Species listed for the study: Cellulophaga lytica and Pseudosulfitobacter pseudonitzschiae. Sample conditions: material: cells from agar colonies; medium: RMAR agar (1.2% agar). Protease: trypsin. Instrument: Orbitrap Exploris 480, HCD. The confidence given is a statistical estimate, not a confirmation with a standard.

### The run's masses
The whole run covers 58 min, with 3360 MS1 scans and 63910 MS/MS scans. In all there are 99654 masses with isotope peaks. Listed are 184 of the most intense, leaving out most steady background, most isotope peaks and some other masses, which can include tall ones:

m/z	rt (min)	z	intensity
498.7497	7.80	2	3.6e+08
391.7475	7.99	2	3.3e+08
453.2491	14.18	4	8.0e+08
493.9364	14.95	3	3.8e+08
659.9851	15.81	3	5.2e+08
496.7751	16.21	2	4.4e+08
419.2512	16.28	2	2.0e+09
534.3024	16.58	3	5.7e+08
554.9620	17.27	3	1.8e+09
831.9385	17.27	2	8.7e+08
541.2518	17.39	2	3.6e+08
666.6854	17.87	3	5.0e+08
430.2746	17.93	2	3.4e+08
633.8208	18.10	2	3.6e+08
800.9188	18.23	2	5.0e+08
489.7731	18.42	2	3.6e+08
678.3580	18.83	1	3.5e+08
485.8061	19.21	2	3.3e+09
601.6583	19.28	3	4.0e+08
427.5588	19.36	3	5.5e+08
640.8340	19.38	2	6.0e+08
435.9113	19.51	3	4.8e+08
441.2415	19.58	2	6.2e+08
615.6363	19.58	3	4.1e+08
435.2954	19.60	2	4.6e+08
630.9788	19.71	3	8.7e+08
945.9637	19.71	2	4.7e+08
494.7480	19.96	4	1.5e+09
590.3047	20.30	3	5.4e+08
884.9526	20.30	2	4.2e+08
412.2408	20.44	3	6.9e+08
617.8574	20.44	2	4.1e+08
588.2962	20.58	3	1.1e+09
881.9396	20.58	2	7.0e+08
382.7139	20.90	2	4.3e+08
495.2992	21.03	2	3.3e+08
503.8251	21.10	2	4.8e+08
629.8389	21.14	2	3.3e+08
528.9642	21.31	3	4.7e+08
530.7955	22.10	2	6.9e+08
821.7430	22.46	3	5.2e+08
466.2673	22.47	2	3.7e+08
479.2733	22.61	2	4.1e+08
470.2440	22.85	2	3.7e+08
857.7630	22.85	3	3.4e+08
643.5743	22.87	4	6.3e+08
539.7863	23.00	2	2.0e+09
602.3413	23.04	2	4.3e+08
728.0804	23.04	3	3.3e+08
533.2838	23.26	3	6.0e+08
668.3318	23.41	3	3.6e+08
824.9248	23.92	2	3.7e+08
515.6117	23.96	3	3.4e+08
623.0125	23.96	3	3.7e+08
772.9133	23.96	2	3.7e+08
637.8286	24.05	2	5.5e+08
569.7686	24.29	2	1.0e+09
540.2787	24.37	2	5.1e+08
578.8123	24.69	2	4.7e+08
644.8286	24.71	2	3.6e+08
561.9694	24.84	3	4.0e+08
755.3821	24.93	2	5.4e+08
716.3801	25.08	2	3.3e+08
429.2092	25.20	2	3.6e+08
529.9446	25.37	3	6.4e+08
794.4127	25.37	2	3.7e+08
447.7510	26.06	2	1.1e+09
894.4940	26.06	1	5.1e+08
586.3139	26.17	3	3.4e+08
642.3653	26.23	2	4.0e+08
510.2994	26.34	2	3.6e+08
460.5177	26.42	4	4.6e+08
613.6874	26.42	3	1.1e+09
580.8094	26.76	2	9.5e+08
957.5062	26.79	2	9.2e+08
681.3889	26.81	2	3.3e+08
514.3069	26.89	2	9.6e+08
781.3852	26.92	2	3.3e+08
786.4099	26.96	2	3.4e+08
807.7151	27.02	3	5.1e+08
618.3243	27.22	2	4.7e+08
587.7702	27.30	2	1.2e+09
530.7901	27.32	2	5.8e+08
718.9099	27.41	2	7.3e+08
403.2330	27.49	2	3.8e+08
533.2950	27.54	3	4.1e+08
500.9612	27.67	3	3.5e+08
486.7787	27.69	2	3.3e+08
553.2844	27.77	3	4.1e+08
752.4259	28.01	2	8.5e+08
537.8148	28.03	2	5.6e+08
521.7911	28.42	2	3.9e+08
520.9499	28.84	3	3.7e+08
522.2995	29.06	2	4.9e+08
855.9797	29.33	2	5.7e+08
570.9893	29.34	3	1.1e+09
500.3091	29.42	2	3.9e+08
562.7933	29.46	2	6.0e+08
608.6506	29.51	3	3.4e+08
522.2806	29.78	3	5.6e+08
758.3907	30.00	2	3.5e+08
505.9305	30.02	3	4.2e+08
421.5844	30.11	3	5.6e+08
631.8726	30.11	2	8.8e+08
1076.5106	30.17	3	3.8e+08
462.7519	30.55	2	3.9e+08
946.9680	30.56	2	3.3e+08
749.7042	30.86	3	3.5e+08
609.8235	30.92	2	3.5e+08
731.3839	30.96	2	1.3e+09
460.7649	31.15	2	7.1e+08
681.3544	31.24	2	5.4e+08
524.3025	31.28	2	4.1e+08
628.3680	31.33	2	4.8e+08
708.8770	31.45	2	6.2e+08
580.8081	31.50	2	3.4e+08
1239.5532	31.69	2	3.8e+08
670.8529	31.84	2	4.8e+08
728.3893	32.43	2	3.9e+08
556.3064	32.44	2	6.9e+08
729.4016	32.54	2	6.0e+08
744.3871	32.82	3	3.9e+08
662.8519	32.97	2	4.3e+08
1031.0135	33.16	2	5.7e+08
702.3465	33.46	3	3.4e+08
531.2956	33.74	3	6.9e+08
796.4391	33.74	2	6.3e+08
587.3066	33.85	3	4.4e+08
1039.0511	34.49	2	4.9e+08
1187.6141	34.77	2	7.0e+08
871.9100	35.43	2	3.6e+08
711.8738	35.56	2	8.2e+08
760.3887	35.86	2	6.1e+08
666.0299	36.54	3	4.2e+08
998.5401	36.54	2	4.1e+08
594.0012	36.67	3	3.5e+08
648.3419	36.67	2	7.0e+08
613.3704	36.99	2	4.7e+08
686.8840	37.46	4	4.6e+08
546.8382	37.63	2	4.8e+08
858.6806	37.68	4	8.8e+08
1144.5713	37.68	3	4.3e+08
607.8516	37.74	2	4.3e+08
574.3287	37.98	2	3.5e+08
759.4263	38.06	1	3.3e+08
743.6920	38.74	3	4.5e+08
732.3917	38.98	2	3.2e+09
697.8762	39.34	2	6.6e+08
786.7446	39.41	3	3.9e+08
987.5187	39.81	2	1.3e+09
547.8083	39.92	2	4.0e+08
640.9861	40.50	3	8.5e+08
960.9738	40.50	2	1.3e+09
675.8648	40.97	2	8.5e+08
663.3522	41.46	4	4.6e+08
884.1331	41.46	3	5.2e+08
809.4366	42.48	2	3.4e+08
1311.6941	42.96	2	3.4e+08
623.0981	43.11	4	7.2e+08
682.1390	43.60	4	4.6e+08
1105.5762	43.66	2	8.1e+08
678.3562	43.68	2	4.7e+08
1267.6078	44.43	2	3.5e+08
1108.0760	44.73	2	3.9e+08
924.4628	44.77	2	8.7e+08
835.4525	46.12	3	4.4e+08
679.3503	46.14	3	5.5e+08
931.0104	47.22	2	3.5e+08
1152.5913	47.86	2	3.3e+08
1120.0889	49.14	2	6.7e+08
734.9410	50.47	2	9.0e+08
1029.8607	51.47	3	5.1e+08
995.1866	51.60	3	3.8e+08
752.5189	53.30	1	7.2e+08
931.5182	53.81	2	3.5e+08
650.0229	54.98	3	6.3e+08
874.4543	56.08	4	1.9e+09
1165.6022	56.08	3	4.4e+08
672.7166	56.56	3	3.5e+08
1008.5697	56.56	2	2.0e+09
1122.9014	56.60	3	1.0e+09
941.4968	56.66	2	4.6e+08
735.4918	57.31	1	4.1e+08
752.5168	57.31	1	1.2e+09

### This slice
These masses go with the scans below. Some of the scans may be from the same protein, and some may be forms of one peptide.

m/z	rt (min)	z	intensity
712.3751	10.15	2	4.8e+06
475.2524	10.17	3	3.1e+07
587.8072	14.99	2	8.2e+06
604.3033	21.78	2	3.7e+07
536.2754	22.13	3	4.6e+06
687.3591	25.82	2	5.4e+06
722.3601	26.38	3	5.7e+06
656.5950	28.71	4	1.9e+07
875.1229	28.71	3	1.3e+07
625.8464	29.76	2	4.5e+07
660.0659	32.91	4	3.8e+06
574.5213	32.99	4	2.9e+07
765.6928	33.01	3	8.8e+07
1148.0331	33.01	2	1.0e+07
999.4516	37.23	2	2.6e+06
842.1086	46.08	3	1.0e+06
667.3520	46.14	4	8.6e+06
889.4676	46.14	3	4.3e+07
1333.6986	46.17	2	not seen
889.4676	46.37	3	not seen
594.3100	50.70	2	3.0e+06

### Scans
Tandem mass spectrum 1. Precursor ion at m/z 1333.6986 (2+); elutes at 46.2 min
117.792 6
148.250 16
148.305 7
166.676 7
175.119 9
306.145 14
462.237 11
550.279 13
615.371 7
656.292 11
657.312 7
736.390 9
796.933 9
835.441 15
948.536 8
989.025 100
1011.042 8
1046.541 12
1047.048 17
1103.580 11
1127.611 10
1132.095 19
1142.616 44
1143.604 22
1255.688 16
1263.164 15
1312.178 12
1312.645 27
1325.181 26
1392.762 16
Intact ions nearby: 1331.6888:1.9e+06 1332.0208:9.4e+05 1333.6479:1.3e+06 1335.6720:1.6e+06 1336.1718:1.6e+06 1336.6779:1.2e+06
Top candidate: AAYVGIDPTADSLHIGHLVSVMMLR
Confidence: firm
Fragment ions: [(175.119, "y1 +R"), (550.279, "y4 +MML"), (736.390, "y6 +SV"), (835.441, "y7 +V"), (948.536, "y8 +L"), (1142.616, "y10 +GH"), (1255.688, "y11 +I"), (1392.762, "y12 +H"), (796.933, "y14²⁺ +SL"), (989.025, "y18²⁺"), (1046.541, "y19²⁺ +D"), (306.145, "b3 +AAY"), (462.237, "b5 +VG"), (1325.181, "prec-NH3²⁺"), (1047.048, "y19²⁺ iso1")]

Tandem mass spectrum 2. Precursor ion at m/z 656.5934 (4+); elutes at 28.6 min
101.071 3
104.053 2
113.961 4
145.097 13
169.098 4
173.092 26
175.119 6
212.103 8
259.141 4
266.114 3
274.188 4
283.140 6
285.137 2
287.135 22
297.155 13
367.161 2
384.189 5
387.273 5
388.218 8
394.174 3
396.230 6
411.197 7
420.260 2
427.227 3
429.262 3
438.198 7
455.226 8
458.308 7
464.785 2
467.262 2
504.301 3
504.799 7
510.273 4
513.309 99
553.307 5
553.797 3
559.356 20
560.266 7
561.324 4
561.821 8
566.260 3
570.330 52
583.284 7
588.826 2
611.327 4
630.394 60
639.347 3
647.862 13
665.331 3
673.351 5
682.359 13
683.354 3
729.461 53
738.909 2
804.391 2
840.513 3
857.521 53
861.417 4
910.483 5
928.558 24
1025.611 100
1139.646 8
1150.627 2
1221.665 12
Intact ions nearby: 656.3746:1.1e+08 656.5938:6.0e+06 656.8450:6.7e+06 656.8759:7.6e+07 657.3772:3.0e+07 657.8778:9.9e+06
Top candidate: HFQLAGHKPYALIGGATGMIGDPSGK
Confidence: good
Fragment ions: [(388.218, "y4"), (560.266, "y6 +GD"), (673.351, "y7 +I"), (804.391, "y8 +M"), (861.417, "y9 +G"), (285.137, "b2 +HF"), (682.359, "b12²⁺"), (738.909, "b13²⁺ +I"), (910.483, "b18²⁺"), (101.071, "immonium Q"), (104.053, "immonium M")]
Looks chimeric with: TANPAQVATAIVR [z=2] - b2 173.092, y1 175.119, y2 274.188, b3 287.135, b4 384.189, y3 387.273, b5 455.226, y4 458.308, y5 559.356, b6 583.284, y6 630.394, y7 729.461, y8 857.521, y9 928.558, y10 1025.611, y11 1139.646

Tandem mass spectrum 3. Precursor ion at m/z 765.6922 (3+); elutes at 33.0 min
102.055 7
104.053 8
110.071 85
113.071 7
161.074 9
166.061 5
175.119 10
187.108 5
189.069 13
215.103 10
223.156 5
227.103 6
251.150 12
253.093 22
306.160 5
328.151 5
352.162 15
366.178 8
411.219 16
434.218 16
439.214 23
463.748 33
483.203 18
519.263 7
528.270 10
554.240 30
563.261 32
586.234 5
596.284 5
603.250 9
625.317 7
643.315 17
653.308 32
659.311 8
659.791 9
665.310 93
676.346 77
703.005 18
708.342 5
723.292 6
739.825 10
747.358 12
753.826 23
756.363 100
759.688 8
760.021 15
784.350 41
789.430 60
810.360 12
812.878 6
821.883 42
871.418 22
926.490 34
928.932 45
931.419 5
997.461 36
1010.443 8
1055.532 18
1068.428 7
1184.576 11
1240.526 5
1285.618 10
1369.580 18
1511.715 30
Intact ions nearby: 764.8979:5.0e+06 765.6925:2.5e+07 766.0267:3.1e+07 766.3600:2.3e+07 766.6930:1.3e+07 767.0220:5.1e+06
Top candidate: GMIHDVMPETEEHLLEQMR
Confidence: firm
Fragment ions: [(175.119, "y1 +R"), (306.160, "y2 +M"), (434.218, "y3 +Q"), (563.261, "y4 +E"), (676.346, "y5 +L"), (789.430, "y6 +L"), (926.490, "y7 +H"), (463.748, "y7²⁺"), (1055.532, "y8 +E"), (528.270, "y8²⁺"), (1184.576, "y9 +E"), (1285.618, "y10 +T"), (643.315, "y10²⁺"), (1511.715, "y12 +PE"), (756.363, "y12²⁺"), (821.883, "y13²⁺ +M"), (871.418, "y14²⁺ +V"), (928.932, "y15²⁺ +D"), (997.461, "y16²⁺ +H"), (665.310, "y16³⁺"), (703.005, "y17³⁺ +I"), (189.069, "b2 +GM"), (439.214, "b4 +IH"), (554.240, "b5 +D"), (653.308, "b6 +V"), (784.350, "b7 +M"), (1010.443, "b9 +PE"), (1240.526, "b11 +TE"), (1369.580, "b12 +E"), (753.826, "b13²⁺ +H"), (810.360, "b14²⁺ +L"), (519.263, "y8-H2O²⁺"), (747.358, "y12-H2O²⁺"), (812.878, "y13-H2O²⁺"), (161.074, "a2"), (411.219, "a4"), (625.317, "a6"), (759.688, "prec-H2O³⁺"), (760.021, "prec-NH3³⁺"), (187.108, "int(DV-CO)"), (215.103, "int(DV)"), (223.156, "int(IH-CO)"), (227.103, "int(PE)"), (251.150, "int(IH)"), (253.093, "int(HD)"), (328.151, "int(PET)"), (352.162, "int(HDV)"), (366.178, "int(IHD)"), (483.203, "int(HDVM)"), (586.234, "int(PETEE)"), (723.292, "int(PETEEH)"), (102.055, "immonium E"), (104.053, "immonium M"), (110.071, "immonium H")]

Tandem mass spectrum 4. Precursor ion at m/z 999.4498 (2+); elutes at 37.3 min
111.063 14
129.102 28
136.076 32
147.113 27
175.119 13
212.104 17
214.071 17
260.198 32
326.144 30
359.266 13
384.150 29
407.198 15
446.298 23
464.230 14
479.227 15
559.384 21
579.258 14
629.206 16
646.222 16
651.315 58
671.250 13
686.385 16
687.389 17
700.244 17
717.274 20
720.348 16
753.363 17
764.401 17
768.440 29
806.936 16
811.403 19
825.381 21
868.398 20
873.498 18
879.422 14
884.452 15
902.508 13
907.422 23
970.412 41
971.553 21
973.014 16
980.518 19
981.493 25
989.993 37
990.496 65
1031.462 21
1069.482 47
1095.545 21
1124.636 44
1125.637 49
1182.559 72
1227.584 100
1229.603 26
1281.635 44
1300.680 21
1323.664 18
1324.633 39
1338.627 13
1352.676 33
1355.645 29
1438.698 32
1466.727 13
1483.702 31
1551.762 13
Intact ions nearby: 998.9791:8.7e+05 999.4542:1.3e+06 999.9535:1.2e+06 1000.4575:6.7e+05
Top candidate: SDEENAAVLVNNYDWMK
Confidence: firm
Fragment ions: [(147.113, "y1 +K"), (464.230, "y3 +WM"), (579.258, "y4 +D"), (970.412, "y7 +NNY"), (1069.482, "y8 +V"), (1182.559, "y9 +L"), (1281.635, "y10 +V"), (1352.676, "y11 +A"), (646.222, "b6"), (717.274, "b7 +A"), (129.102, "y1-H2O"), (825.381, "y14-NH3²⁺"), (629.206, "b6-NH3"), (700.244, "b7-NH3"), (136.076, "immonium Y")]

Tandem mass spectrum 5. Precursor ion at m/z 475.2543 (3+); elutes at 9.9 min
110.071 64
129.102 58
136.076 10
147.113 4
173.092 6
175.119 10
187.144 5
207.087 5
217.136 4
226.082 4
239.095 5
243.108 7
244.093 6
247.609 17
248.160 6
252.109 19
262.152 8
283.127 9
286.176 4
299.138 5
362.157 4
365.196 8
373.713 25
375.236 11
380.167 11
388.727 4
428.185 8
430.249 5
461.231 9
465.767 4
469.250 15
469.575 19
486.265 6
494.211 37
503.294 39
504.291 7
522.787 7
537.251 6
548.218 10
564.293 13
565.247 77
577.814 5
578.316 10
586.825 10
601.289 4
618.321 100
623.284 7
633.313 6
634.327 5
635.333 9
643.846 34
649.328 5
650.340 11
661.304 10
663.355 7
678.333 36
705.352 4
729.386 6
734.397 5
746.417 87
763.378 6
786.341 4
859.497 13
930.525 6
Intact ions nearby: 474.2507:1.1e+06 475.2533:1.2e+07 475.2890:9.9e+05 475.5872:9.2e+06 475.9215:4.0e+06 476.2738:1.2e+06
Top candidate: HNQNAIKDQLSR
Confidence: firm
Fragment ions: [(175.119, "y1 +R"), (262.152, "y2 +S"), (375.236, "y3 +L"), (503.294, "y4 +Q"), (618.321, "y5 +D"), (746.417, "y6 +K"), (373.713, "y6²⁺"), (859.497, "y7 +I"), (430.249, "y7²⁺"), (465.767, "y8²⁺ +A"), (522.787, "y9²⁺ +N"), (586.825, "y10²⁺ +Q"), (643.846, "y11²⁺ +N"), (252.109, "b2 +HN"), (380.167, "b3 +Q"), (494.211, "b4 +N"), (247.609, "b4²⁺"), (565.247, "b5 +A"), (283.127, "b5²⁺"), (678.333, "b6 +I"), (461.231, "b8²⁺ +KD"), (486.265, "y4-NH3"), (601.289, "y5-NH3"), (729.386, "y6-NH3"), (365.196, "y6-NH3²⁺"), (577.814, "y10-H2O²⁺"), (578.316, "y10-NH3²⁺"), (635.333, "y11-NH3²⁺"), (362.157, "b3-H2O"), (239.095, "b4-NH3²⁺"), (548.218, "b5-NH3"), (661.304, "b6-NH3"), (537.251, "a5"), (650.340, "a6"), (469.250, "prec-H2O³⁺"), (469.575, "prec-NH3³⁺"), (243.108, "int(NQ)"), (244.093, "int(DQ)"), (110.071, "immonium H")]

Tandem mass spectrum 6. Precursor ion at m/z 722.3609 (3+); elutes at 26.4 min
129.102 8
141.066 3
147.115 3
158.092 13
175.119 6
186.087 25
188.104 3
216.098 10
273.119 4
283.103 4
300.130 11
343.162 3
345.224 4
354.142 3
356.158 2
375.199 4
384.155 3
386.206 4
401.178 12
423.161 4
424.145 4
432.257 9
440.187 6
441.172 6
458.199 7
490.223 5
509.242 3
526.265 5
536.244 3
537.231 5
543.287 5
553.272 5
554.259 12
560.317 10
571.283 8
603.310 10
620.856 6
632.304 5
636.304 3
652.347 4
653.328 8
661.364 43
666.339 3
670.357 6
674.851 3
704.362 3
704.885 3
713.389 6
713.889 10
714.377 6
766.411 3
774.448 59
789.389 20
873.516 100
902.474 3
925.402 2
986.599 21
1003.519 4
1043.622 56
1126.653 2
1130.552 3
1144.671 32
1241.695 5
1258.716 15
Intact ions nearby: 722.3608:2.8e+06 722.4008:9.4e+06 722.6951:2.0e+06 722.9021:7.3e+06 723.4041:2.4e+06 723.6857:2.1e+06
Top candidate: ADGTKFGKTEGGNIWLDAER
Confidence: good
Fragment ions: [(175.119, "y1 +R"), (375.199, "y3 +AE"), (188.104, "y3²⁺"), (490.223, "y4 +D"), (603.310, "y5 +L"), (789.389, "y6 +W"), (902.474, "y7 +I"), (1130.552, "y10 +GGN"), (632.304, "b13²⁺"), (158.092, "y1-NH3"), (216.098, "a3")]
Looks chimeric with: NANTGIVLTQSGLR [z=2] - b2 186.087, b3 300.130, y3 345.224, b4 401.178, y4 432.257, b5 458.199, y5 560.317, b6 571.283, y6 661.364, b7 670.357, y7 774.448, y8 873.516, y9 986.599, y10 1043.622, y11 1144.671, y12 1258.716

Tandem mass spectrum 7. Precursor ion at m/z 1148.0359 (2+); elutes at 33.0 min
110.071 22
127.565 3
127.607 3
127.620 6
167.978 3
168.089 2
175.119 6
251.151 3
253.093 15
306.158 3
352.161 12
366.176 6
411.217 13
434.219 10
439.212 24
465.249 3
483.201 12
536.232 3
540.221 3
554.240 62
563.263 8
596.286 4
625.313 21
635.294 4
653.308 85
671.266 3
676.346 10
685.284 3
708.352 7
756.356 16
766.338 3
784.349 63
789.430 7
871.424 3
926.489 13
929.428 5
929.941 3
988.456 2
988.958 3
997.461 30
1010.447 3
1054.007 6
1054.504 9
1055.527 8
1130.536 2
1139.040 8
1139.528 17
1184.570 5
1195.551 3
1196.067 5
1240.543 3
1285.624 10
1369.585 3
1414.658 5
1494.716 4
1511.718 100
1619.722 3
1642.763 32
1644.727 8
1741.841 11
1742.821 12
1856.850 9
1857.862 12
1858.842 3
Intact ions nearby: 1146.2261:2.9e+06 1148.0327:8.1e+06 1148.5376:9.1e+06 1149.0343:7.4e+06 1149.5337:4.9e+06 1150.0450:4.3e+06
The same neutral mass as scan 3, at another charge and at about the same time. Recurring here: scan 3's y7, y8, y9, y10, y12, y12²⁺, y14²⁺ and y16²⁺.
Top candidate: GMIHDVMPETEEHLLEQMR
Confidence: firm
Fragment ions: [(175.119, "y1 +R"), (306.158, "y2 +M"), (434.219, "y3 +Q"), (563.263, "y4 +E"), (676.346, "y5 +L"), (789.430, "y6 +L"), (926.489, "y7 +H"), (1055.527, "y8 +E"), (1184.570, "y9 +E"), (1285.624, "y10 +T"), (1414.658, "y11 +E"), (1511.718, "y12 +P"), (756.356, "y12²⁺"), (1642.763, "y13 +M"), (1741.841, "y14 +V"), (871.424, "y14²⁺"), (1856.850, "y15 +D"), (997.461, "y16²⁺ +H"), (1054.007, "y17²⁺ +I"), (439.212, "b4"), (554.240, "b5 +D"), (653.308, "b6 +V"), (784.349, "b7 +M"), (1010.447, "b9 +PE"), (1240.543, "b11 +TE"), (1369.585, "b12 +E"), (685.284, "b12²⁺"), (1619.722, "b14 +HL"), (988.456, "y16-H2O²⁺"), (988.958, "y16-NH3²⁺"), (536.232, "b5-H2O"), (635.294, "b6-H2O"), (766.338, "b7-H2O"), (411.217, "a4"), (625.313, "a6"), (1139.040, "prec-H2O²⁺"), (1139.528, "prec-NH3²⁺"), (251.151, "int(IH)"), (253.093, "int(HD)"), (352.161, "int(HDV)"), (366.176, "int(IHD)"), (465.249, "int(IHDV)"), (483.201, "int(HDVM)"), (110.071, "immonium H"), (1054.504, "y17²⁺ iso1"), (1857.862, "y15 iso1")]

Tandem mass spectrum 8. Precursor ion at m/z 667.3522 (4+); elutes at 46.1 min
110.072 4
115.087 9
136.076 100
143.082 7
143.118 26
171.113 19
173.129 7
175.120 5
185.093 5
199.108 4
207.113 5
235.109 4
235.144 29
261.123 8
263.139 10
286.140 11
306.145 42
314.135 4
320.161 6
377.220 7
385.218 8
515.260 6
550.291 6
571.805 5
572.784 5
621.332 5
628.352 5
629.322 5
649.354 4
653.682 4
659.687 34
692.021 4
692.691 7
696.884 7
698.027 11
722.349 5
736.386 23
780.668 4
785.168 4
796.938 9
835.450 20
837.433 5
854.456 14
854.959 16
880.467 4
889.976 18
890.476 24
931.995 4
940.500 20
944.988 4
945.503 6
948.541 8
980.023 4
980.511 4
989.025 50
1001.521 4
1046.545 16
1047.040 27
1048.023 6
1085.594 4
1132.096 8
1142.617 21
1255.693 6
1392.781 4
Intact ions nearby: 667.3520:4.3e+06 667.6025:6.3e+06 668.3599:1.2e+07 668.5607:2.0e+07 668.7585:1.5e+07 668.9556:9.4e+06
Same neutral mass as scan 1, in a different charge state and at about the same time. The peaks in common include scan 1's y6, y7, y8, y10, y11, y14²⁺, y18²⁺ and y19²⁺.
Top candidate: AAYVGIDPTADSLHIGHLVSVMMLR
Confidence: firm
Fragment ions: [(175.120, "y1 +R"), (550.291, "y4 +MML"), (649.354, "y5 +V"), (736.386, "y6 +S"), (835.450, "y7 +V"), (948.541, "y8 +L"), (1085.594, "y9 +H"), (1142.617, "y10 +G"), (1255.693, "y11 +I"), (628.352, "y11²⁺"), (696.884, "y12²⁺ +H"), (796.938, "y14²⁺ +SL"), (854.456, "y15²⁺ +D"), (889.976, "y16²⁺ +A"), (940.500, "y17²⁺ +T"), (989.025, "y18²⁺ +P"), (659.687, "y18³⁺"), (1046.545, "y19²⁺ +D"), (698.027, "y19³⁺"), (143.082, "b2 +AA"), (306.145, "b3 +Y"), (931.995, "y17-NH3²⁺"), (980.023, "y18-H2O²⁺"), (980.511, "y18-NH3²⁺"), (115.087, "a2"), (143.118, "int(GI-CO)"), (171.113, "int(GI)"), (199.108, "int(PT)"), (207.113, "int(AY-CO)"), (235.109, "int(AY)"), (235.144, "int(YV-CO)"), (263.139, "int(YV)"), (286.140, "int(GID)"), (314.135, "int(DPT)"), (320.161, "int(YVG)"), (110.072, "immonium H"), (136.076, "immonium Y"), (854.959, "y15²⁺ iso1"), (890.476, "y16²⁺ iso1"), (1047.040, "y19²⁺ iso1")]

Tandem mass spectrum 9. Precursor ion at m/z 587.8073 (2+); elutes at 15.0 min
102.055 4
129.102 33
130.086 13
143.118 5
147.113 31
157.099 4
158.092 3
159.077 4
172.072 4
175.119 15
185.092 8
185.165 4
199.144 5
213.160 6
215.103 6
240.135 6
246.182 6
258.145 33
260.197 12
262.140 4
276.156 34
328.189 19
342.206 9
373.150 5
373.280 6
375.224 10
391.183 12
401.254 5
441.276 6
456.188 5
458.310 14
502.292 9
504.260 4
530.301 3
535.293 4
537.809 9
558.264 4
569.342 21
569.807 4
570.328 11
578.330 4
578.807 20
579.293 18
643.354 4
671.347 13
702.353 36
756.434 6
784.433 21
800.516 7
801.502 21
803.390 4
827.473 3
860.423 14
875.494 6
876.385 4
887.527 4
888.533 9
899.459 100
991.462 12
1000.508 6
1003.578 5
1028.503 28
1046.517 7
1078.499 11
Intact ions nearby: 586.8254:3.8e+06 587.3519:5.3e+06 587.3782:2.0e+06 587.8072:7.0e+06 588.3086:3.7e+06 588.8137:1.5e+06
Top candidate: SAERNLLDEK
Confidence: firm
Fragment ions: [(147.113, "y1 +K"), (276.156, "y2 +E"), (391.183, "y3 +D"), (159.077, "b2 +SA"), (558.264, "b5 +ERN"), (671.347, "b6 +L"), (784.433, "b7 +L"), (899.459, "b8 +D"), (1028.503, "b9 +E"), (129.102, "y1-H2O"), (130.086, "y1-NH3"), (258.145, "y2-H2O"), (643.354, "a6"), (756.434, "a7"), (1000.508, "a9"), (578.807, "prec-H2O²⁺"), (579.293, "prec-NH3²⁺"), (342.206, "int(LLD)"), (102.055, "immonium E")]

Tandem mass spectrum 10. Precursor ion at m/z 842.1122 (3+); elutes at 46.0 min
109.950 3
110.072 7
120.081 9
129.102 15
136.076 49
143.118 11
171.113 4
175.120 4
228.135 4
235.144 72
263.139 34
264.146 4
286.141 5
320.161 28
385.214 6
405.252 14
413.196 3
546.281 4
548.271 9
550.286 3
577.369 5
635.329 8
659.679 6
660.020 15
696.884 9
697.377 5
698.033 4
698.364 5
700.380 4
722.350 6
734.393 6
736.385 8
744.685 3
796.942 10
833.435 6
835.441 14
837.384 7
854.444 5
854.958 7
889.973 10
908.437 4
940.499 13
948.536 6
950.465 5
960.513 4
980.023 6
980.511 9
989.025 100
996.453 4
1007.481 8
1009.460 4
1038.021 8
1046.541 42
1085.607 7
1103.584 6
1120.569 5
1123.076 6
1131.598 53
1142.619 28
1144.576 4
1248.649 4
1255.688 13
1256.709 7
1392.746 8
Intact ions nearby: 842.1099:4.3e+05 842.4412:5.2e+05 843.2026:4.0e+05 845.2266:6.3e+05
Compared with scan 8, the neutral mass is about 142.06 Da lighter. Recurring here: scan 8's y10, y11, y12²⁺, y14²⁺, y16²⁺, y17²⁺, y18²⁺ and y19²⁺.
Top candidate: YVGIDPTADSLHIGHLVSVMMLR
Confidence: firm
Fragment ions: [(175.120, "y1 +R"), (550.286, "y4 +MML"), (736.385, "y6 +SV"), (948.536, "y8 +LV"), (1085.607, "y9 +H"), (1142.619, "y10 +G"), (1255.688, "y11 +I"), (1392.746, "y12 +H"), (696.884, "y12²⁺"), (796.942, "y14²⁺ +SL"), (889.973, "y16²⁺ +AD"), (940.499, "y17²⁺ +T"), (989.025, "y18²⁺ +P"), (1046.541, "y19²⁺ +D"), (1131.598, "y21²⁺ +GI"), (263.139, "b2 +YV"), (320.161, "b3 +G"), (548.271, "b5 +ID"), (980.023, "y18-H2O²⁺"), (980.511, "y18-NH3²⁺"), (1038.021, "y19-NH3²⁺"), (1123.076, "y21-NH3²⁺"), (235.144, "a2"), (143.118, "int(GI-CO)"), (171.113, "int(GI)"), (286.141, "int(GID)"), (110.072, "immonium H"), (136.076, "immonium Y")]

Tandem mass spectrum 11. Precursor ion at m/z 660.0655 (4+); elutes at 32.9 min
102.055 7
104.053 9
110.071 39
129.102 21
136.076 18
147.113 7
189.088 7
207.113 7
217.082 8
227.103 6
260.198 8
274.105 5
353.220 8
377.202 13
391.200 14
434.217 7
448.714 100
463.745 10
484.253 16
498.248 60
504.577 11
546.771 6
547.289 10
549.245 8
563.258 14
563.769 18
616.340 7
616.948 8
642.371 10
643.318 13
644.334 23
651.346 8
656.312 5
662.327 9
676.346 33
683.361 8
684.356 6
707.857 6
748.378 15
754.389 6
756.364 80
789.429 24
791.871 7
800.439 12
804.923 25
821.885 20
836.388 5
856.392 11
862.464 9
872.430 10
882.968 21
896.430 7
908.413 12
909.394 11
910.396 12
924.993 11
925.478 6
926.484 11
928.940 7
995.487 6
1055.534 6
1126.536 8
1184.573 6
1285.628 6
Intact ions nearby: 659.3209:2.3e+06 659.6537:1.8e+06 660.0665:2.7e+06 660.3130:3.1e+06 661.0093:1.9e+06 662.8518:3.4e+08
Against scan 7, the neutral mass is about 342.18 Da heavier. Shared peaks include that scan's y4, y5, y6, y7, y8, y9, y10 and y12²⁺. Moved by the same mass: that scan's b5 to 896.430 (b7 here), b6 to 995.487 (b8 here), b7 to 1126.536 (b9 here).
Top candidate: WRGMIHDVMPETEEHLLEQMR
Confidence: firm
Fragment ions: [(434.217, "y3 +QMR"), (563.258, "y4 +E"), (676.346, "y5 +L"), (789.429, "y6 +L"), (926.484, "y7 +H"), (463.745, "y7²⁺"), (1055.534, "y8 +E"), (1184.573, "y9 +E"), (1285.628, "y10 +T"), (643.318, "y10²⁺"), (756.364, "y12²⁺ +PE"), (504.577, "y12³⁺"), (821.885, "y13²⁺ +M"), (928.940, "y15²⁺ +DV"), (644.334, "b5"), (391.200, "b6²⁺ +H"), (896.430, "b7 +D"), (448.714, "b7²⁺"), (995.487, "b8 +V"), (498.248, "b8²⁺"), (1126.536, "b9 +M"), (563.769, "b9²⁺"), (791.871, "b13²⁺"), (856.392, "b14²⁺ +E"), (616.948, "b15³⁺ +H"), (616.340, "a5"), (227.103, "int(PE)"), (102.055, "immonium E"), (104.053, "immonium M"), (110.071, "immonium H")]

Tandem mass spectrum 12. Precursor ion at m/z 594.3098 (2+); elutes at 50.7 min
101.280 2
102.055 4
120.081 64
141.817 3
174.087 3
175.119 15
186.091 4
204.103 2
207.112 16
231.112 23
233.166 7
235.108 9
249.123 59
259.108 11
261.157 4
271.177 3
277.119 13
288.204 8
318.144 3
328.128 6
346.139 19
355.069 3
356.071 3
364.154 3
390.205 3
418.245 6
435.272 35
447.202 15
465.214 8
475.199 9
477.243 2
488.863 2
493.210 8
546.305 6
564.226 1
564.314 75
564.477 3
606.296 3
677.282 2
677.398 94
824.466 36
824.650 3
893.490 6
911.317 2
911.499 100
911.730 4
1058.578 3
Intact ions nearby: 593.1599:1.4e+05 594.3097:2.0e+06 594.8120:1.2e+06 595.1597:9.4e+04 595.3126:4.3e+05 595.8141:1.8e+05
Top candidate: EFSFLEFIR
Confidence: firm
Fragment ions: [(175.119, "y1 +R"), (288.204, "y2 +I"), (435.272, "y3 +F"), (564.314, "y4 +E"), (677.398, "y5 +L"), (824.466, "y6 +F"), (911.499, "y7 +S"), (1058.578, "y8 +F"), (277.119, "b2 +EF"), (364.154, "b3 +S"), (271.177, "y2-NH3"), (418.245, "y3-NH3"), (546.305, "y4-H2O"), (893.490, "y7-H2O"), (259.108, "b2-H2O"), (346.139, "b3-H2O"), (493.210, "b4-H2O"), (606.296, "b5-H2O"), (102.055, "a1"), (249.123, "a2"), (207.112, "int(FS-CO)"), (233.166, "int(FL-CO)"), (235.108, "int(FS)"), (261.157, "int(FL)"), (390.205, "int(FLE)"), (120.081, "immonium F")]

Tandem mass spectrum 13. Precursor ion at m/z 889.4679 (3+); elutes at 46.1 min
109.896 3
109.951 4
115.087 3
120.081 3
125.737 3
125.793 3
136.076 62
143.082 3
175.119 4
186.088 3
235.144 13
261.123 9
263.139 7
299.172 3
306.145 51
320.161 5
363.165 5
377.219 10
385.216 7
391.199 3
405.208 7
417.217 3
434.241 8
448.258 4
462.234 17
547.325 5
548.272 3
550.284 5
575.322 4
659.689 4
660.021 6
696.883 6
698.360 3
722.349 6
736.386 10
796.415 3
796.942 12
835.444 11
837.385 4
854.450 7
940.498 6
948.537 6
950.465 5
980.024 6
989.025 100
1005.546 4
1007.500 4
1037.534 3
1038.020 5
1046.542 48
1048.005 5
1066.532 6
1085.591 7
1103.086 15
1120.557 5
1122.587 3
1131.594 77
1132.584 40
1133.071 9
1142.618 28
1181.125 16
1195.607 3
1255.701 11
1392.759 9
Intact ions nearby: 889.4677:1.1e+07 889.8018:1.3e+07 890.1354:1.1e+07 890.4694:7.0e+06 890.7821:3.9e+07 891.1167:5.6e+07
Same neutral mass as scan 1, at another charge and at about the same time. The peaks in common include that scan's y6, y8, y10, y11, y12, y14²⁺, y18²⁺ and y19²⁺.
Top candidate: AAYVGIDPTADSLHIGHLVSVMMLR
Confidence: firm
Fragment ions: [(175.119, "y1 +R"), (550.284, "y4 +MML"), (736.386, "y6 +SV"), (948.537, "y8 +LV"), (1085.591, "y9 +H"), (1142.618, "y10 +G"), (1255.701, "y11 +I"), (1392.759, "y12 +H"), (696.883, "y12²⁺"), (796.942, "y14²⁺ +SL"), (854.450, "y15²⁺ +D"), (940.498, "y17²⁺ +TA"), (989.025, "y18²⁺ +P"), (1046.542, "y19²⁺ +D"), (1103.086, "y20²⁺ +I"), (1131.594, "y21²⁺ +G"), (1181.125, "y22²⁺ +V"), (143.082, "b2 +AA"), (306.145, "b3 +Y"), (462.234, "b5 +VG"), (575.322, "b6 +I"), (980.024, "y18-H2O²⁺"), (1037.534, "y19-H2O²⁺"), (1038.020, "y19-NH3²⁺"), (1122.587, "y21-H2O²⁺"), (115.087, "a2"), (434.241, "a5"), (547.325, "a6"), (235.144, "int(YV-CO)"), (263.139, "int(YV)"), (320.161, "int(YVG)"), (391.199, "int(AYVG)"), (417.217, "int(VSVM)"), (136.076, "immonium Y")]

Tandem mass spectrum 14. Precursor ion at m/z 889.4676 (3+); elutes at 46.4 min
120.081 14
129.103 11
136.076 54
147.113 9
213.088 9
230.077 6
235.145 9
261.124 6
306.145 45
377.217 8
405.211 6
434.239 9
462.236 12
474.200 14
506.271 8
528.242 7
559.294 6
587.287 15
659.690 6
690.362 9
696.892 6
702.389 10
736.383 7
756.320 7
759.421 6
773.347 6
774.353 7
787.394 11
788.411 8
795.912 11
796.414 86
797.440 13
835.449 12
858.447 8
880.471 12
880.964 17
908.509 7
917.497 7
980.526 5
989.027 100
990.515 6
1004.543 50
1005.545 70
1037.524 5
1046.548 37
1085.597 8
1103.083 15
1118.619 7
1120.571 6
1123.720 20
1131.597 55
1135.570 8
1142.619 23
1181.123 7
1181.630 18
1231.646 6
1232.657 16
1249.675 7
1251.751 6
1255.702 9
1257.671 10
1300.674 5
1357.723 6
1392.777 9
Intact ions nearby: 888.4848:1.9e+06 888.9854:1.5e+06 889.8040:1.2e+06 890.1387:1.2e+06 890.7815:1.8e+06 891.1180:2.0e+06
The same precursor as scan 13 and at about the same time. Recurring here: that scan's y11, y12, y12²⁺, y18²⁺, y19²⁺, y20²⁺, y21²⁺ and y22²⁺.
Top candidate: AAYVGIDPTADSLHIGHLVSVMMLR
Confidence: firm
Fragment ions: [(736.383, "y6"), (835.449, "y7 +V"), (1085.597, "y9 +HL"), (1142.619, "y10 +G"), (1255.702, "y11 +I"), (1392.777, "y12 +H"), (696.892, "y12²⁺"), (989.027, "y18²⁺"), (1046.548, "y19²⁺ +D"), (1103.083, "y20²⁺ +I"), (1131.597, "y21²⁺ +G"), (1181.123, "y22²⁺ +V"), (306.145, "b3 +AAY"), (405.211, "b4 +V"), (462.236, "b5 +G"), (787.394, "b8 +IDP"), (880.964, "y16-H2O²⁺"), (980.526, "y18-NH3²⁺"), (1037.524, "y19-H2O²⁺"), (377.217, "a4"), (434.239, "a5"), (213.088, "int(DP)"), (136.076, "immonium Y"), (1181.630, "y22²⁺ iso1")]

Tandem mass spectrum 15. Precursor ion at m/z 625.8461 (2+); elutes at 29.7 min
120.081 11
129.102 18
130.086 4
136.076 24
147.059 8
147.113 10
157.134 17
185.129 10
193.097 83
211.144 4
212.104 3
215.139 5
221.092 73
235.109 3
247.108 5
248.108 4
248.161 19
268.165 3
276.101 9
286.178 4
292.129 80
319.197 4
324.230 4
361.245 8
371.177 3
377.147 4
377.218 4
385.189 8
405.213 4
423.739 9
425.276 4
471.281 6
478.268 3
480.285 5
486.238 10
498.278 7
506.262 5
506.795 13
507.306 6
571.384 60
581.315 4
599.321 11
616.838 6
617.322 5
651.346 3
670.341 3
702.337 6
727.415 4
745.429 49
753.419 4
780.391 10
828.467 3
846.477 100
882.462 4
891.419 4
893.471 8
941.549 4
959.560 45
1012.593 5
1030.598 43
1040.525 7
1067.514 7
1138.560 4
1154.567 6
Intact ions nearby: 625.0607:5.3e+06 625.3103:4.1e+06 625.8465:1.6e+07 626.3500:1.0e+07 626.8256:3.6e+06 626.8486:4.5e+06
Top candidate: GYALTC[+71.0371]PLITK
Confidence: good
Fragment ions: [(147.113, "y1 +K"), (248.161, "y2 +T"), (361.245, "y3 +I"), (571.384, "y5 +PL"), (745.429, "y6 +C[+71.0371]"), (846.477, "y7 +T"), (423.739, "y7²⁺"), (959.560, "y8 +L"), (480.285, "y8²⁺"), (1030.598, "y9 +A"), (221.092, "b2 +GY"), (292.129, "b3 +A"), (405.213, "b4 +L"), (506.262, "b5 +T"), (129.102, "y1-H2O"), (130.086, "y1-NH3"), (727.415, "y6-H2O"), (828.467, "y7-H2O"), (941.549, "y8-H2O"), (471.281, "y8-H2O²⁺"), (1012.593, "y9-H2O"), (506.795, "y9-H2O²⁺"), (193.097, "a2"), (377.218, "a4"), (478.268, "a5"), (616.838, "prec-H2O²⁺"), (157.134, "int(AL-CO)"), (185.129, "int(AL)"), (211.144, "int(PL)"), (215.139, "int(LT)"), (235.109, "int(YA)"), (248.108, "int(TC[+71.0371]-CO)"), (268.165, "int(ALT-H2O)"), (276.101, "int(TC[+71.0371])"), (286.178, "int(ALT)"), (324.230, "int(PLI)"), (385.189, "int(C[+71.0371]PL)"), (425.276, "int(PLIT)"), (486.238, "int(LTC[+71.0371]P)"), (498.278, "int(C[+71.0371]PLI)"), (136.076, "immonium Y")]

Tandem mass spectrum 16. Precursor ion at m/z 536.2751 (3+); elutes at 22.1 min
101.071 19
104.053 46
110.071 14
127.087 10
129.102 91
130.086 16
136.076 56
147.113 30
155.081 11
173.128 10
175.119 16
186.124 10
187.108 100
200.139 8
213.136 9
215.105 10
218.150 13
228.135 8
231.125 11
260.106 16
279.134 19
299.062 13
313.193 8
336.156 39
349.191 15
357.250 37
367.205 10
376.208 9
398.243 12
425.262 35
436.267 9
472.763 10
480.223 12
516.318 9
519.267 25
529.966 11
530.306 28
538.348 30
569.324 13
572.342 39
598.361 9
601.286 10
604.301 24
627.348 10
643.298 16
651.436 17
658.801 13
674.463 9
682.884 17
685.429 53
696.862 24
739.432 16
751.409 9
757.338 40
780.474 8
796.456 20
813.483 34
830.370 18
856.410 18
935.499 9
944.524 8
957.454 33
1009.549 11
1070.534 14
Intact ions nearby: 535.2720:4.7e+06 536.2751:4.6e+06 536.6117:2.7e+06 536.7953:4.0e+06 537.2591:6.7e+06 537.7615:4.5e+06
Top candidate: DVGKHITVNYMMAK
Confidence: firm
Fragment ions: [(147.113, "y1 +K"), (218.150, "y2 +A"), (349.191, "y3 +M"), (643.298, "y5 +YM"), (757.338, "y6 +N"), (856.410, "y7 +V"), (957.454, "y8 +T"), (1070.534, "y9 +I"), (604.301, "y10²⁺ +H"), (696.862, "y12²⁺ +GK"), (215.105, "b2 +DV"), (751.409, "b7"), (376.208, "b7²⁺"), (129.102, "y1-H2O"), (130.086, "y1-NH3"), (200.139, "y2-H2O"), (519.267, "b5-H2O"), (367.205, "b7-H2O²⁺"), (187.108, "a2"), (186.124, "int(GK)"), (436.267, "int(GKHI)"), (104.053, "immonium M"), (110.071, "immonium H"), (136.076, "immonium Y")]

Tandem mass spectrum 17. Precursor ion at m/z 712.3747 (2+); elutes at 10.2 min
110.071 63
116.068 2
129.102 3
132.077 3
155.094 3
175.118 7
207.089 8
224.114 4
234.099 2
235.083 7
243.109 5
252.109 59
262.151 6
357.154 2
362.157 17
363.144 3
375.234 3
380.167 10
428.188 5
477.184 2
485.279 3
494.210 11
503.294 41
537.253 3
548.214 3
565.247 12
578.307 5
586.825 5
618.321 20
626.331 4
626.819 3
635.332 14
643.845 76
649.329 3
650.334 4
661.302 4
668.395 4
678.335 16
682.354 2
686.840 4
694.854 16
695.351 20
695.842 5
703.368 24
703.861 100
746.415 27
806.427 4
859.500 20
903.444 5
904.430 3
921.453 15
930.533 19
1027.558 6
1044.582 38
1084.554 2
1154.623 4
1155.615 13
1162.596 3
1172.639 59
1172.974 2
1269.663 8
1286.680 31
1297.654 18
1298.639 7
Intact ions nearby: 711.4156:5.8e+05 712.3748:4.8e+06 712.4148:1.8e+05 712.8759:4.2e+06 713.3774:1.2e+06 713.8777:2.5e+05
Same neutral mass as scan 5, in a different charge state and at about the same time. The peaks in common include that scan's y2, y3, y4, y5, y6, y7, y10²⁺ and y11²⁺.
Top candidate: HNQNAIKDQLSR
Confidence: firm
Fragment ions: [(175.118, "y1 +R"), (262.151, "y2 +S"), (375.234, "y3 +L"), (503.294, "y4 +Q"), (618.321, "y5 +D"), (746.415, "y6 +K"), (859.500, "y7 +I"), (930.533, "y8 +A"), (1044.582, "y9 +N"), (1172.639, "y10 +Q"), (586.825, "y10²⁺"), (1286.680, "y11 +N"), (643.845, "y11²⁺"), (252.109, "b2 +HN"), (380.167, "b3 +Q"), (494.210, "b4 +N"), (565.247, "b5 +A"), (678.335, "b6 +I"), (806.427, "b7 +K"), (921.453, "b8 +D"), (1162.596, "b10 +QL"), (485.279, "y4-H2O"), (1027.558, "y9-NH3"), (1154.623, "y10-H2O"), (1155.615, "y10-NH3"), (578.307, "y10-NH3²⁺"), (1269.663, "y11-NH3"), (635.332, "y11-NH3²⁺"), (234.099, "b2-H2O"), (235.083, "b2-NH3"), (362.157, "b3-H2O"), (363.144, "b3-NH3"), (477.184, "b4-NH3"), (661.302, "b6-NH3"), (903.444, "b8-H2O"), (904.430, "b8-NH3"), (224.114, "a2"), (537.253, "a5"), (650.334, "a6"), (703.368, "prec-H2O²⁺"), (703.861, "prec-NH3²⁺"), (243.109, "int(NQ)"), (357.154, "int(NQN)"), (428.188, "int(NQNA)"), (110.071, "immonium H")]

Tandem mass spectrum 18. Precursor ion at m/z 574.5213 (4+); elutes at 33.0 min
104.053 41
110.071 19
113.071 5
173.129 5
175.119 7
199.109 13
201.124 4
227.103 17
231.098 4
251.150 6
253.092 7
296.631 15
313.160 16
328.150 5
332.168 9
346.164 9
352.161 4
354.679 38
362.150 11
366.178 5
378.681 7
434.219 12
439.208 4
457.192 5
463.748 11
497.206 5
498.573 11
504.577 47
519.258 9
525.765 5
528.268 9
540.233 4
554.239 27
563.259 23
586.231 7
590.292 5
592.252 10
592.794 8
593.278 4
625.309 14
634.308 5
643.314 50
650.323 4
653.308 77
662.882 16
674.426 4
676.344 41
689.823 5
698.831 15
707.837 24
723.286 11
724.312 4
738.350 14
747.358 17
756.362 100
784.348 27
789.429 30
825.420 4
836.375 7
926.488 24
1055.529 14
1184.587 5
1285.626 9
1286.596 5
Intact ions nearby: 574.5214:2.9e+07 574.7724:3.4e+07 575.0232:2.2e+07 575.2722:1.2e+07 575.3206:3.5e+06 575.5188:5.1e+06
Same neutral mass as scan 7, in a different charge state and at about the same time. The peaks in common include that scan's y3, y4, y5, y6, y7, y8, y10 and y12²⁺.
Top candidate: GMIHDVMPETEEHLLEQMR
Confidence: firm
Fragment ions: [(175.119, "y1 +R"), (434.219, "y3 +QM"), (563.259, "y4 +E"), (676.344, "y5 +L"), (789.429, "y6 +L"), (926.488, "y7 +H"), (463.748, "y7²⁺"), (1055.529, "y8 +E"), (528.268, "y8²⁺"), (592.794, "y9²⁺ +E"), (1285.626, "y10 +T"), (643.314, "y10²⁺"), (707.837, "y11²⁺ +E"), (756.362, "y12²⁺ +P"), (504.577, "y12³⁺"), (439.208, "b4"), (554.239, "b5 +D"), (653.308, "b6 +V"), (784.348, "b7 +M"), (519.258, "y8-H2O²⁺"), (634.308, "y10-H2O²⁺"), (698.831, "y11-H2O²⁺"), (747.358, "y12-H2O²⁺"), (625.309, "a6"), (199.109, "int(PE-CO)"), (227.103, "int(PE)"), (231.098, "int(ET)"), (251.150, "int(IH)"), (253.092, "int(HD)"), (328.150, "int(PET)"), (352.161, "int(HDV)"), (366.178, "int(IHD)"), (457.192, "int(PETE)"), (104.053, "immonium M"), (110.071, "immonium H")]

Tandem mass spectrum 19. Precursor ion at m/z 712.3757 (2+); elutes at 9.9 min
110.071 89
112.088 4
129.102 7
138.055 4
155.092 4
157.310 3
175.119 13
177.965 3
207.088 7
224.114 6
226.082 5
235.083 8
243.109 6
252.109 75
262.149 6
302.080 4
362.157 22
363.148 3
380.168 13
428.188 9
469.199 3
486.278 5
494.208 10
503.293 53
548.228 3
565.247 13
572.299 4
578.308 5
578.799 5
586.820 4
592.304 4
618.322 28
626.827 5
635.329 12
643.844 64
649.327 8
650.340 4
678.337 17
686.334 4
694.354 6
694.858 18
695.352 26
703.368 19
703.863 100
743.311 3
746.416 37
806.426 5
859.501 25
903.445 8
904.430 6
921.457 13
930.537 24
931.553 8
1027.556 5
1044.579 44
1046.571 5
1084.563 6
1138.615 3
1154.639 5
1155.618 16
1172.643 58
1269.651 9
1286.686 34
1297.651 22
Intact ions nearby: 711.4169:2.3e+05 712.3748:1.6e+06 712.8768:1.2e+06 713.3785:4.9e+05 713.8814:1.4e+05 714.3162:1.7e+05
The same precursor as scan 17 and at about the same time. Recurring here: scan 17's y6, y7, y8, y9, y10, y10²⁺, y11 and y11²⁺.
Top candidate: HNQNAIKDQLSR
Confidence: firm
Fragment ions: [(175.119, "y1 +R"), (262.149, "y2 +S"), (503.293, "y4 +QL"), (618.322, "y5 +D"), (746.416, "y6 +K"), (859.501, "y7 +I"), (930.537, "y8 +A"), (1044.579, "y9 +N"), (1172.643, "y10 +Q"), (586.820, "y10²⁺"), (1286.686, "y11 +N"), (643.844, "y11²⁺"), (252.109, "b2 +HN"), (380.168, "b3 +Q"), (494.208, "b4 +N"), (565.247, "b5 +A"), (678.337, "b6 +I"), (806.426, "b7 +K"), (921.457, "b8 +D"), (1027.556, "y9-NH3"), (1155.618, "y10-NH3"), (578.308, "y10-NH3²⁺"), (1269.651, "y11-NH3"), (635.329, "y11-NH3²⁺"), (235.083, "b2-NH3"), (362.157, "b3-H2O"), (903.445, "b8-H2O"), (904.430, "b8-NH3"), (224.114, "a2"), (650.340, "a6"), (703.368, "prec-H2O²⁺"), (703.863, "prec-NH3²⁺"), (243.109, "int(NQ)"), (428.188, "int(NQNA)"), (110.071, "immonium H"), (112.088, "immonium R-NH3")]

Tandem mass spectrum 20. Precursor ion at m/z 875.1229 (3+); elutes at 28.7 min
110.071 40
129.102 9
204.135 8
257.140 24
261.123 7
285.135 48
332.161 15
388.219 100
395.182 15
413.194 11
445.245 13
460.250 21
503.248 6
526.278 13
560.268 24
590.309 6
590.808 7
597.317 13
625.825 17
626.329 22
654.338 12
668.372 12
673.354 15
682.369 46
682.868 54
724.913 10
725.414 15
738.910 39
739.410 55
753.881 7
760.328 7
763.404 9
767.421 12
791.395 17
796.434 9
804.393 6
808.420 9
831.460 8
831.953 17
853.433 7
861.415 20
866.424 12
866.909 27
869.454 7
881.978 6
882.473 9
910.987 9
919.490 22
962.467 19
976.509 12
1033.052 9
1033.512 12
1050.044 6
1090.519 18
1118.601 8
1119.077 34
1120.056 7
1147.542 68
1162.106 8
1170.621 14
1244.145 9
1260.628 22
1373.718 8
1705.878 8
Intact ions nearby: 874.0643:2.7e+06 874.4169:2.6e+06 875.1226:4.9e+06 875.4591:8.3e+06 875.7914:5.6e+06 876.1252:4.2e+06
Same neutral mass as scan 2, at another charge and at about the same time. The peaks in common include that scan's b2, b12²⁺, b13²⁺, y4, y6, y7, y8 and y9.
Top candidate: HFQLAGHKPYALIGGATGMIGDPSGK
Confidence: firm
Fragment ions: [(204.135, "y2 +GK"), (388.219, "y4 +PS"), (503.248, "y5 +D"), (560.268, "y6 +G"), (673.354, "y7 +I"), (804.393, "y8 +M"), (861.415, "y9 +G"), (962.467, "y10 +T"), (1090.519, "y12 +GA"), (1147.542, "y13 +G"), (1260.628, "y14 +I"), (1373.718, "y15 +L"), (285.135, "b2 +HF"), (413.194, "b3 +Q"), (526.278, "b4 +L"), (597.317, "b5 +A"), (654.338, "b6 +G"), (791.395, "b7 +H"), (919.490, "b8 +K"), (460.250, "b8²⁺"), (590.309, "b10²⁺ +PY"), (625.825, "b11²⁺ +A"), (682.369, "b12²⁺ +L"), (738.910, "b13²⁺ +I"), (767.421, "b14²⁺ +G"), (881.978, "b17²⁺ +GAT"), (129.102, "y1-H2O"), (976.509, "y20-H2O²⁺"), (395.182, "b3-H2O"), (257.140, "a2"), (763.404, "a7"), (869.454, "prec-NH3³⁺"), (261.123, "int(PY)"), (332.161, "int(PYA)"), (445.245, "int(PYAL)"), (110.071, "immonium H"), (590.808, "b10²⁺ iso1"), (626.329, "b11²⁺ iso1"), (682.868, "b12²⁺ iso1"), (739.410, "b13²⁺ iso1"), (882.473, "b17²⁺ iso1")]

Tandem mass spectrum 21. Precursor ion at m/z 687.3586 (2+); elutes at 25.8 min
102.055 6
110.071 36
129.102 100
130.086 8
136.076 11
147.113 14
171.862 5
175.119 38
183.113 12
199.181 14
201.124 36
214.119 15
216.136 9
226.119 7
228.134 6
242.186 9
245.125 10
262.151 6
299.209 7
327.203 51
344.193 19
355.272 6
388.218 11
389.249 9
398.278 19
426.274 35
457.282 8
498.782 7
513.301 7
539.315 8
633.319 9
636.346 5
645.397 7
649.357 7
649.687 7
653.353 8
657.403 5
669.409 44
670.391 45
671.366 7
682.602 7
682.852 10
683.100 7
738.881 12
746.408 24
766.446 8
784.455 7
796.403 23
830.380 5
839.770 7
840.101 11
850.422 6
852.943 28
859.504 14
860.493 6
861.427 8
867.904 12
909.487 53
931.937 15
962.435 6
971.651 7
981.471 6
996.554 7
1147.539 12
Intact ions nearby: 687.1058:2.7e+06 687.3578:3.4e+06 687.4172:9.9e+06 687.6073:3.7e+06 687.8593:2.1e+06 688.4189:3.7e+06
Top candidate: LIGGATGMIGDPSGK
Confidence: tentative
Fragment ions: [(147.113, "y1 +K"), (388.218, "y4 +PSG"), (1147.539, "y13"), (513.301, "b6"), (129.102, "y1-H2O"), (130.086, "y1-NH3"), (199.181, "a2")]

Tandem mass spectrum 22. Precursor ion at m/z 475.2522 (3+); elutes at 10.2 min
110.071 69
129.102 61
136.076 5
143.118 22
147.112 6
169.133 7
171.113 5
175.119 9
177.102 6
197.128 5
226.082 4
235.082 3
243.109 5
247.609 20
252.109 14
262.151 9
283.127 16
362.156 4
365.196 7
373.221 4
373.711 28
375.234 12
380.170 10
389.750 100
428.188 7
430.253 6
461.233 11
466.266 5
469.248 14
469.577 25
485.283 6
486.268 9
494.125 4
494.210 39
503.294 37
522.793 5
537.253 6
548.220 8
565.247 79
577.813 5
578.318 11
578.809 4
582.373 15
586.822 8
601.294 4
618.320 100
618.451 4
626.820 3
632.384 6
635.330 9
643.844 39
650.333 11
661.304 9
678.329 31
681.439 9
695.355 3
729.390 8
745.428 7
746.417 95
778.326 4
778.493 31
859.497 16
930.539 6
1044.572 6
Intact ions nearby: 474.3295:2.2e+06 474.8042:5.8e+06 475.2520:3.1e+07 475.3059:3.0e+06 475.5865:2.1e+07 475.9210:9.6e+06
Same neutral mass as scan 17, in a different charge state and at about the same time. Shared peaks include that scan's y4, y5, y6, y7, y8, y9, y10²⁺ and y11²⁺.
Top candidate: HNQNAIKDQLSR
Confidence: firm
Fragment ions: [(175.119, "y1 +R"), (262.151, "y2 +S"), (375.234, "y3 +L"), (503.294, "y4 +Q"), (618.320, "y5 +D"), (746.417, "y6 +K"), (373.711, "y6²⁺"), (859.497, "y7 +I"), (430.253, "y7²⁺"), (930.539, "y8 +A"), (1044.572, "y9 +N"), (522.793, "y9²⁺"), (586.822, "y10²⁺ +Q"), (643.844, "y11²⁺ +N"), (252.109, "b2 +HN"), (380.170, "b3 +Q"), (494.210, "b4 +N"), (247.609, "b4²⁺"), (565.247, "b5 +A"), (283.127, "b5²⁺"), (678.329, "b6 +I"), (461.233, "b8²⁺ +KD"), (485.283, "y4-H2O"), (486.268, "y4-NH3"), (601.294, "y5-NH3"), (729.390, "y6-NH3"), (365.196, "y6-NH3²⁺"), (577.813, "y10-H2O²⁺"), (635.330, "y11-NH3²⁺"), (235.082, "b2-NH3"), (362.156, "b3-H2O"), (548.220, "b5-NH3"), (661.304, "b6-NH3"), (537.253, "a5"), (650.333, "a6"), (469.248, "prec-H2O³⁺"), (469.577, "prec-NH3³⁺"), (243.109, "int(NQ)"), (428.188, "int(NQNA)"), (110.071, "immonium H")]

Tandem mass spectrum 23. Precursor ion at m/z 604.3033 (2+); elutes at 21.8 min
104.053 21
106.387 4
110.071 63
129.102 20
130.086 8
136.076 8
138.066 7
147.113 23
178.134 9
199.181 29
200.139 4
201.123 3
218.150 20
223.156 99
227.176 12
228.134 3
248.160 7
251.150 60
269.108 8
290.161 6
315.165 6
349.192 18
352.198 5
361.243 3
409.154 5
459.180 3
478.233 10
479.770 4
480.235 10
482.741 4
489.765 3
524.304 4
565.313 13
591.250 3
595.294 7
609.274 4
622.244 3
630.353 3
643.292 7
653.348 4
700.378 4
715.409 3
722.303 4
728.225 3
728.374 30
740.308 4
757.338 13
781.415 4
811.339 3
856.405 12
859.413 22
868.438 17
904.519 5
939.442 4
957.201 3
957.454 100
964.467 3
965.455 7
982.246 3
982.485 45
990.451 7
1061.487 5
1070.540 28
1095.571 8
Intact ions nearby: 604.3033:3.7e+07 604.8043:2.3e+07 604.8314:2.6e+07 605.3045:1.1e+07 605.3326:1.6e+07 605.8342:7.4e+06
Compared with scan 16, this peptide measures about 399.21 Da lighter. Recurring here: scan 16's y1, y2, y3, y5, y6, y7, y8 and y9. Shifted by that mass: scan 16's b7 to 352.198 (b3 here).
Top candidate: HITVNYMMAK
Confidence: firm
Fragment ions: [(147.113, "y1 +K"), (218.150, "y2 +A"), (349.192, "y3 +M"), (480.235, "y4 +M"), (643.292, "y5 +Y"), (757.338, "y6 +N"), (856.405, "y7 +V"), (957.454, "y8 +T"), (1070.540, "y9 +I"), (251.150, "b2 +HI"), (352.198, "b3 +T"), (565.313, "b5 +VN"), (728.374, "b6 +Y"), (859.413, "b7 +M"), (990.451, "b8 +M"), (1061.487, "b9 +A"), (129.102, "y1-H2O"), (130.086, "y1-NH3"), (200.139, "y2-H2O"), (201.123, "y2-NH3"), (740.308, "y6-NH3"), (939.442, "y8-H2O"), (223.156, "a2"), (700.378, "a6"), (595.294, "prec-H2O²⁺"), (315.165, "int(TVN)"), (409.154, "int(NYM)"), (478.233, "int(TVNY)"), (104.053, "immonium M"), (110.071, "immonium H"), (136.076, "immonium Y")]

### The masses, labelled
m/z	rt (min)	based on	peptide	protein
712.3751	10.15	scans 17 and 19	HNQNAIKDQLSR	tyrS
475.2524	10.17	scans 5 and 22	HNQNAIKDQLSR	tyrS
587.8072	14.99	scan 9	SAERNLLDEK	tyrS
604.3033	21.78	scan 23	HITVNYMMAK	tyrS
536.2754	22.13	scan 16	DVGKHITVNYMMAK	tyrS
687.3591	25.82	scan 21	LIGGATGMIGDPSGK (uncertain)	tyrS, if the peptide is right
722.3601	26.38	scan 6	ADGTKFGKTEGGNIWLDAER	tyrS
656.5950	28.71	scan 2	HFQLAGHKPYALIGGATGMIGDPSGK	tyrS
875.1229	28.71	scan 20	HFQLAGHKPYALIGGATGMIGDPSGK	tyrS
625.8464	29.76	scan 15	GYALTC[+71.0371]PLITK	tyrS
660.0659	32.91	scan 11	WRGMIHDVMPETEEHLLEQMR	tyrS
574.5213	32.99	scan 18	GMIHDVMPETEEHLLEQMR	tyrS
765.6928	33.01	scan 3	GMIHDVMPETEEHLLEQMR	tyrS
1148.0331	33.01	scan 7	GMIHDVMPETEEHLLEQMR	tyrS
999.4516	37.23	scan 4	SDEENAAVLVNNYDWMK	tyrS
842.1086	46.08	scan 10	YVGIDPTADSLHIGHLVSVMMLR	tyrS
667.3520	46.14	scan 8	AAYVGIDPTADSLHIGHLVSVMMLR	tyrS
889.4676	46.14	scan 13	AAYVGIDPTADSLHIGHLVSVMMLR	tyrS
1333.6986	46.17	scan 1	AAYVGIDPTADSLHIGHLVSVMMLR	tyrS
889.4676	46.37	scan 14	AAYVGIDPTADSLHIGHLVSVMMLR	tyrS
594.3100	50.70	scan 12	EFSFLEFIR	tyrS

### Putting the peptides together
- Scans 1, 2, 3, 4, 5, 6, 7, 8, 9, 10, 11, 12, 13, 14, 15, 16, 17, 18, 19, 20, 22 and 23: 13 peptides of Tyrosine--tRNA ligase (tyrS, F0RE61). These scans cover residues 11-92, 96-107, 113-152 and 219-249 of its 431 residues. Scan 21 may belong here too.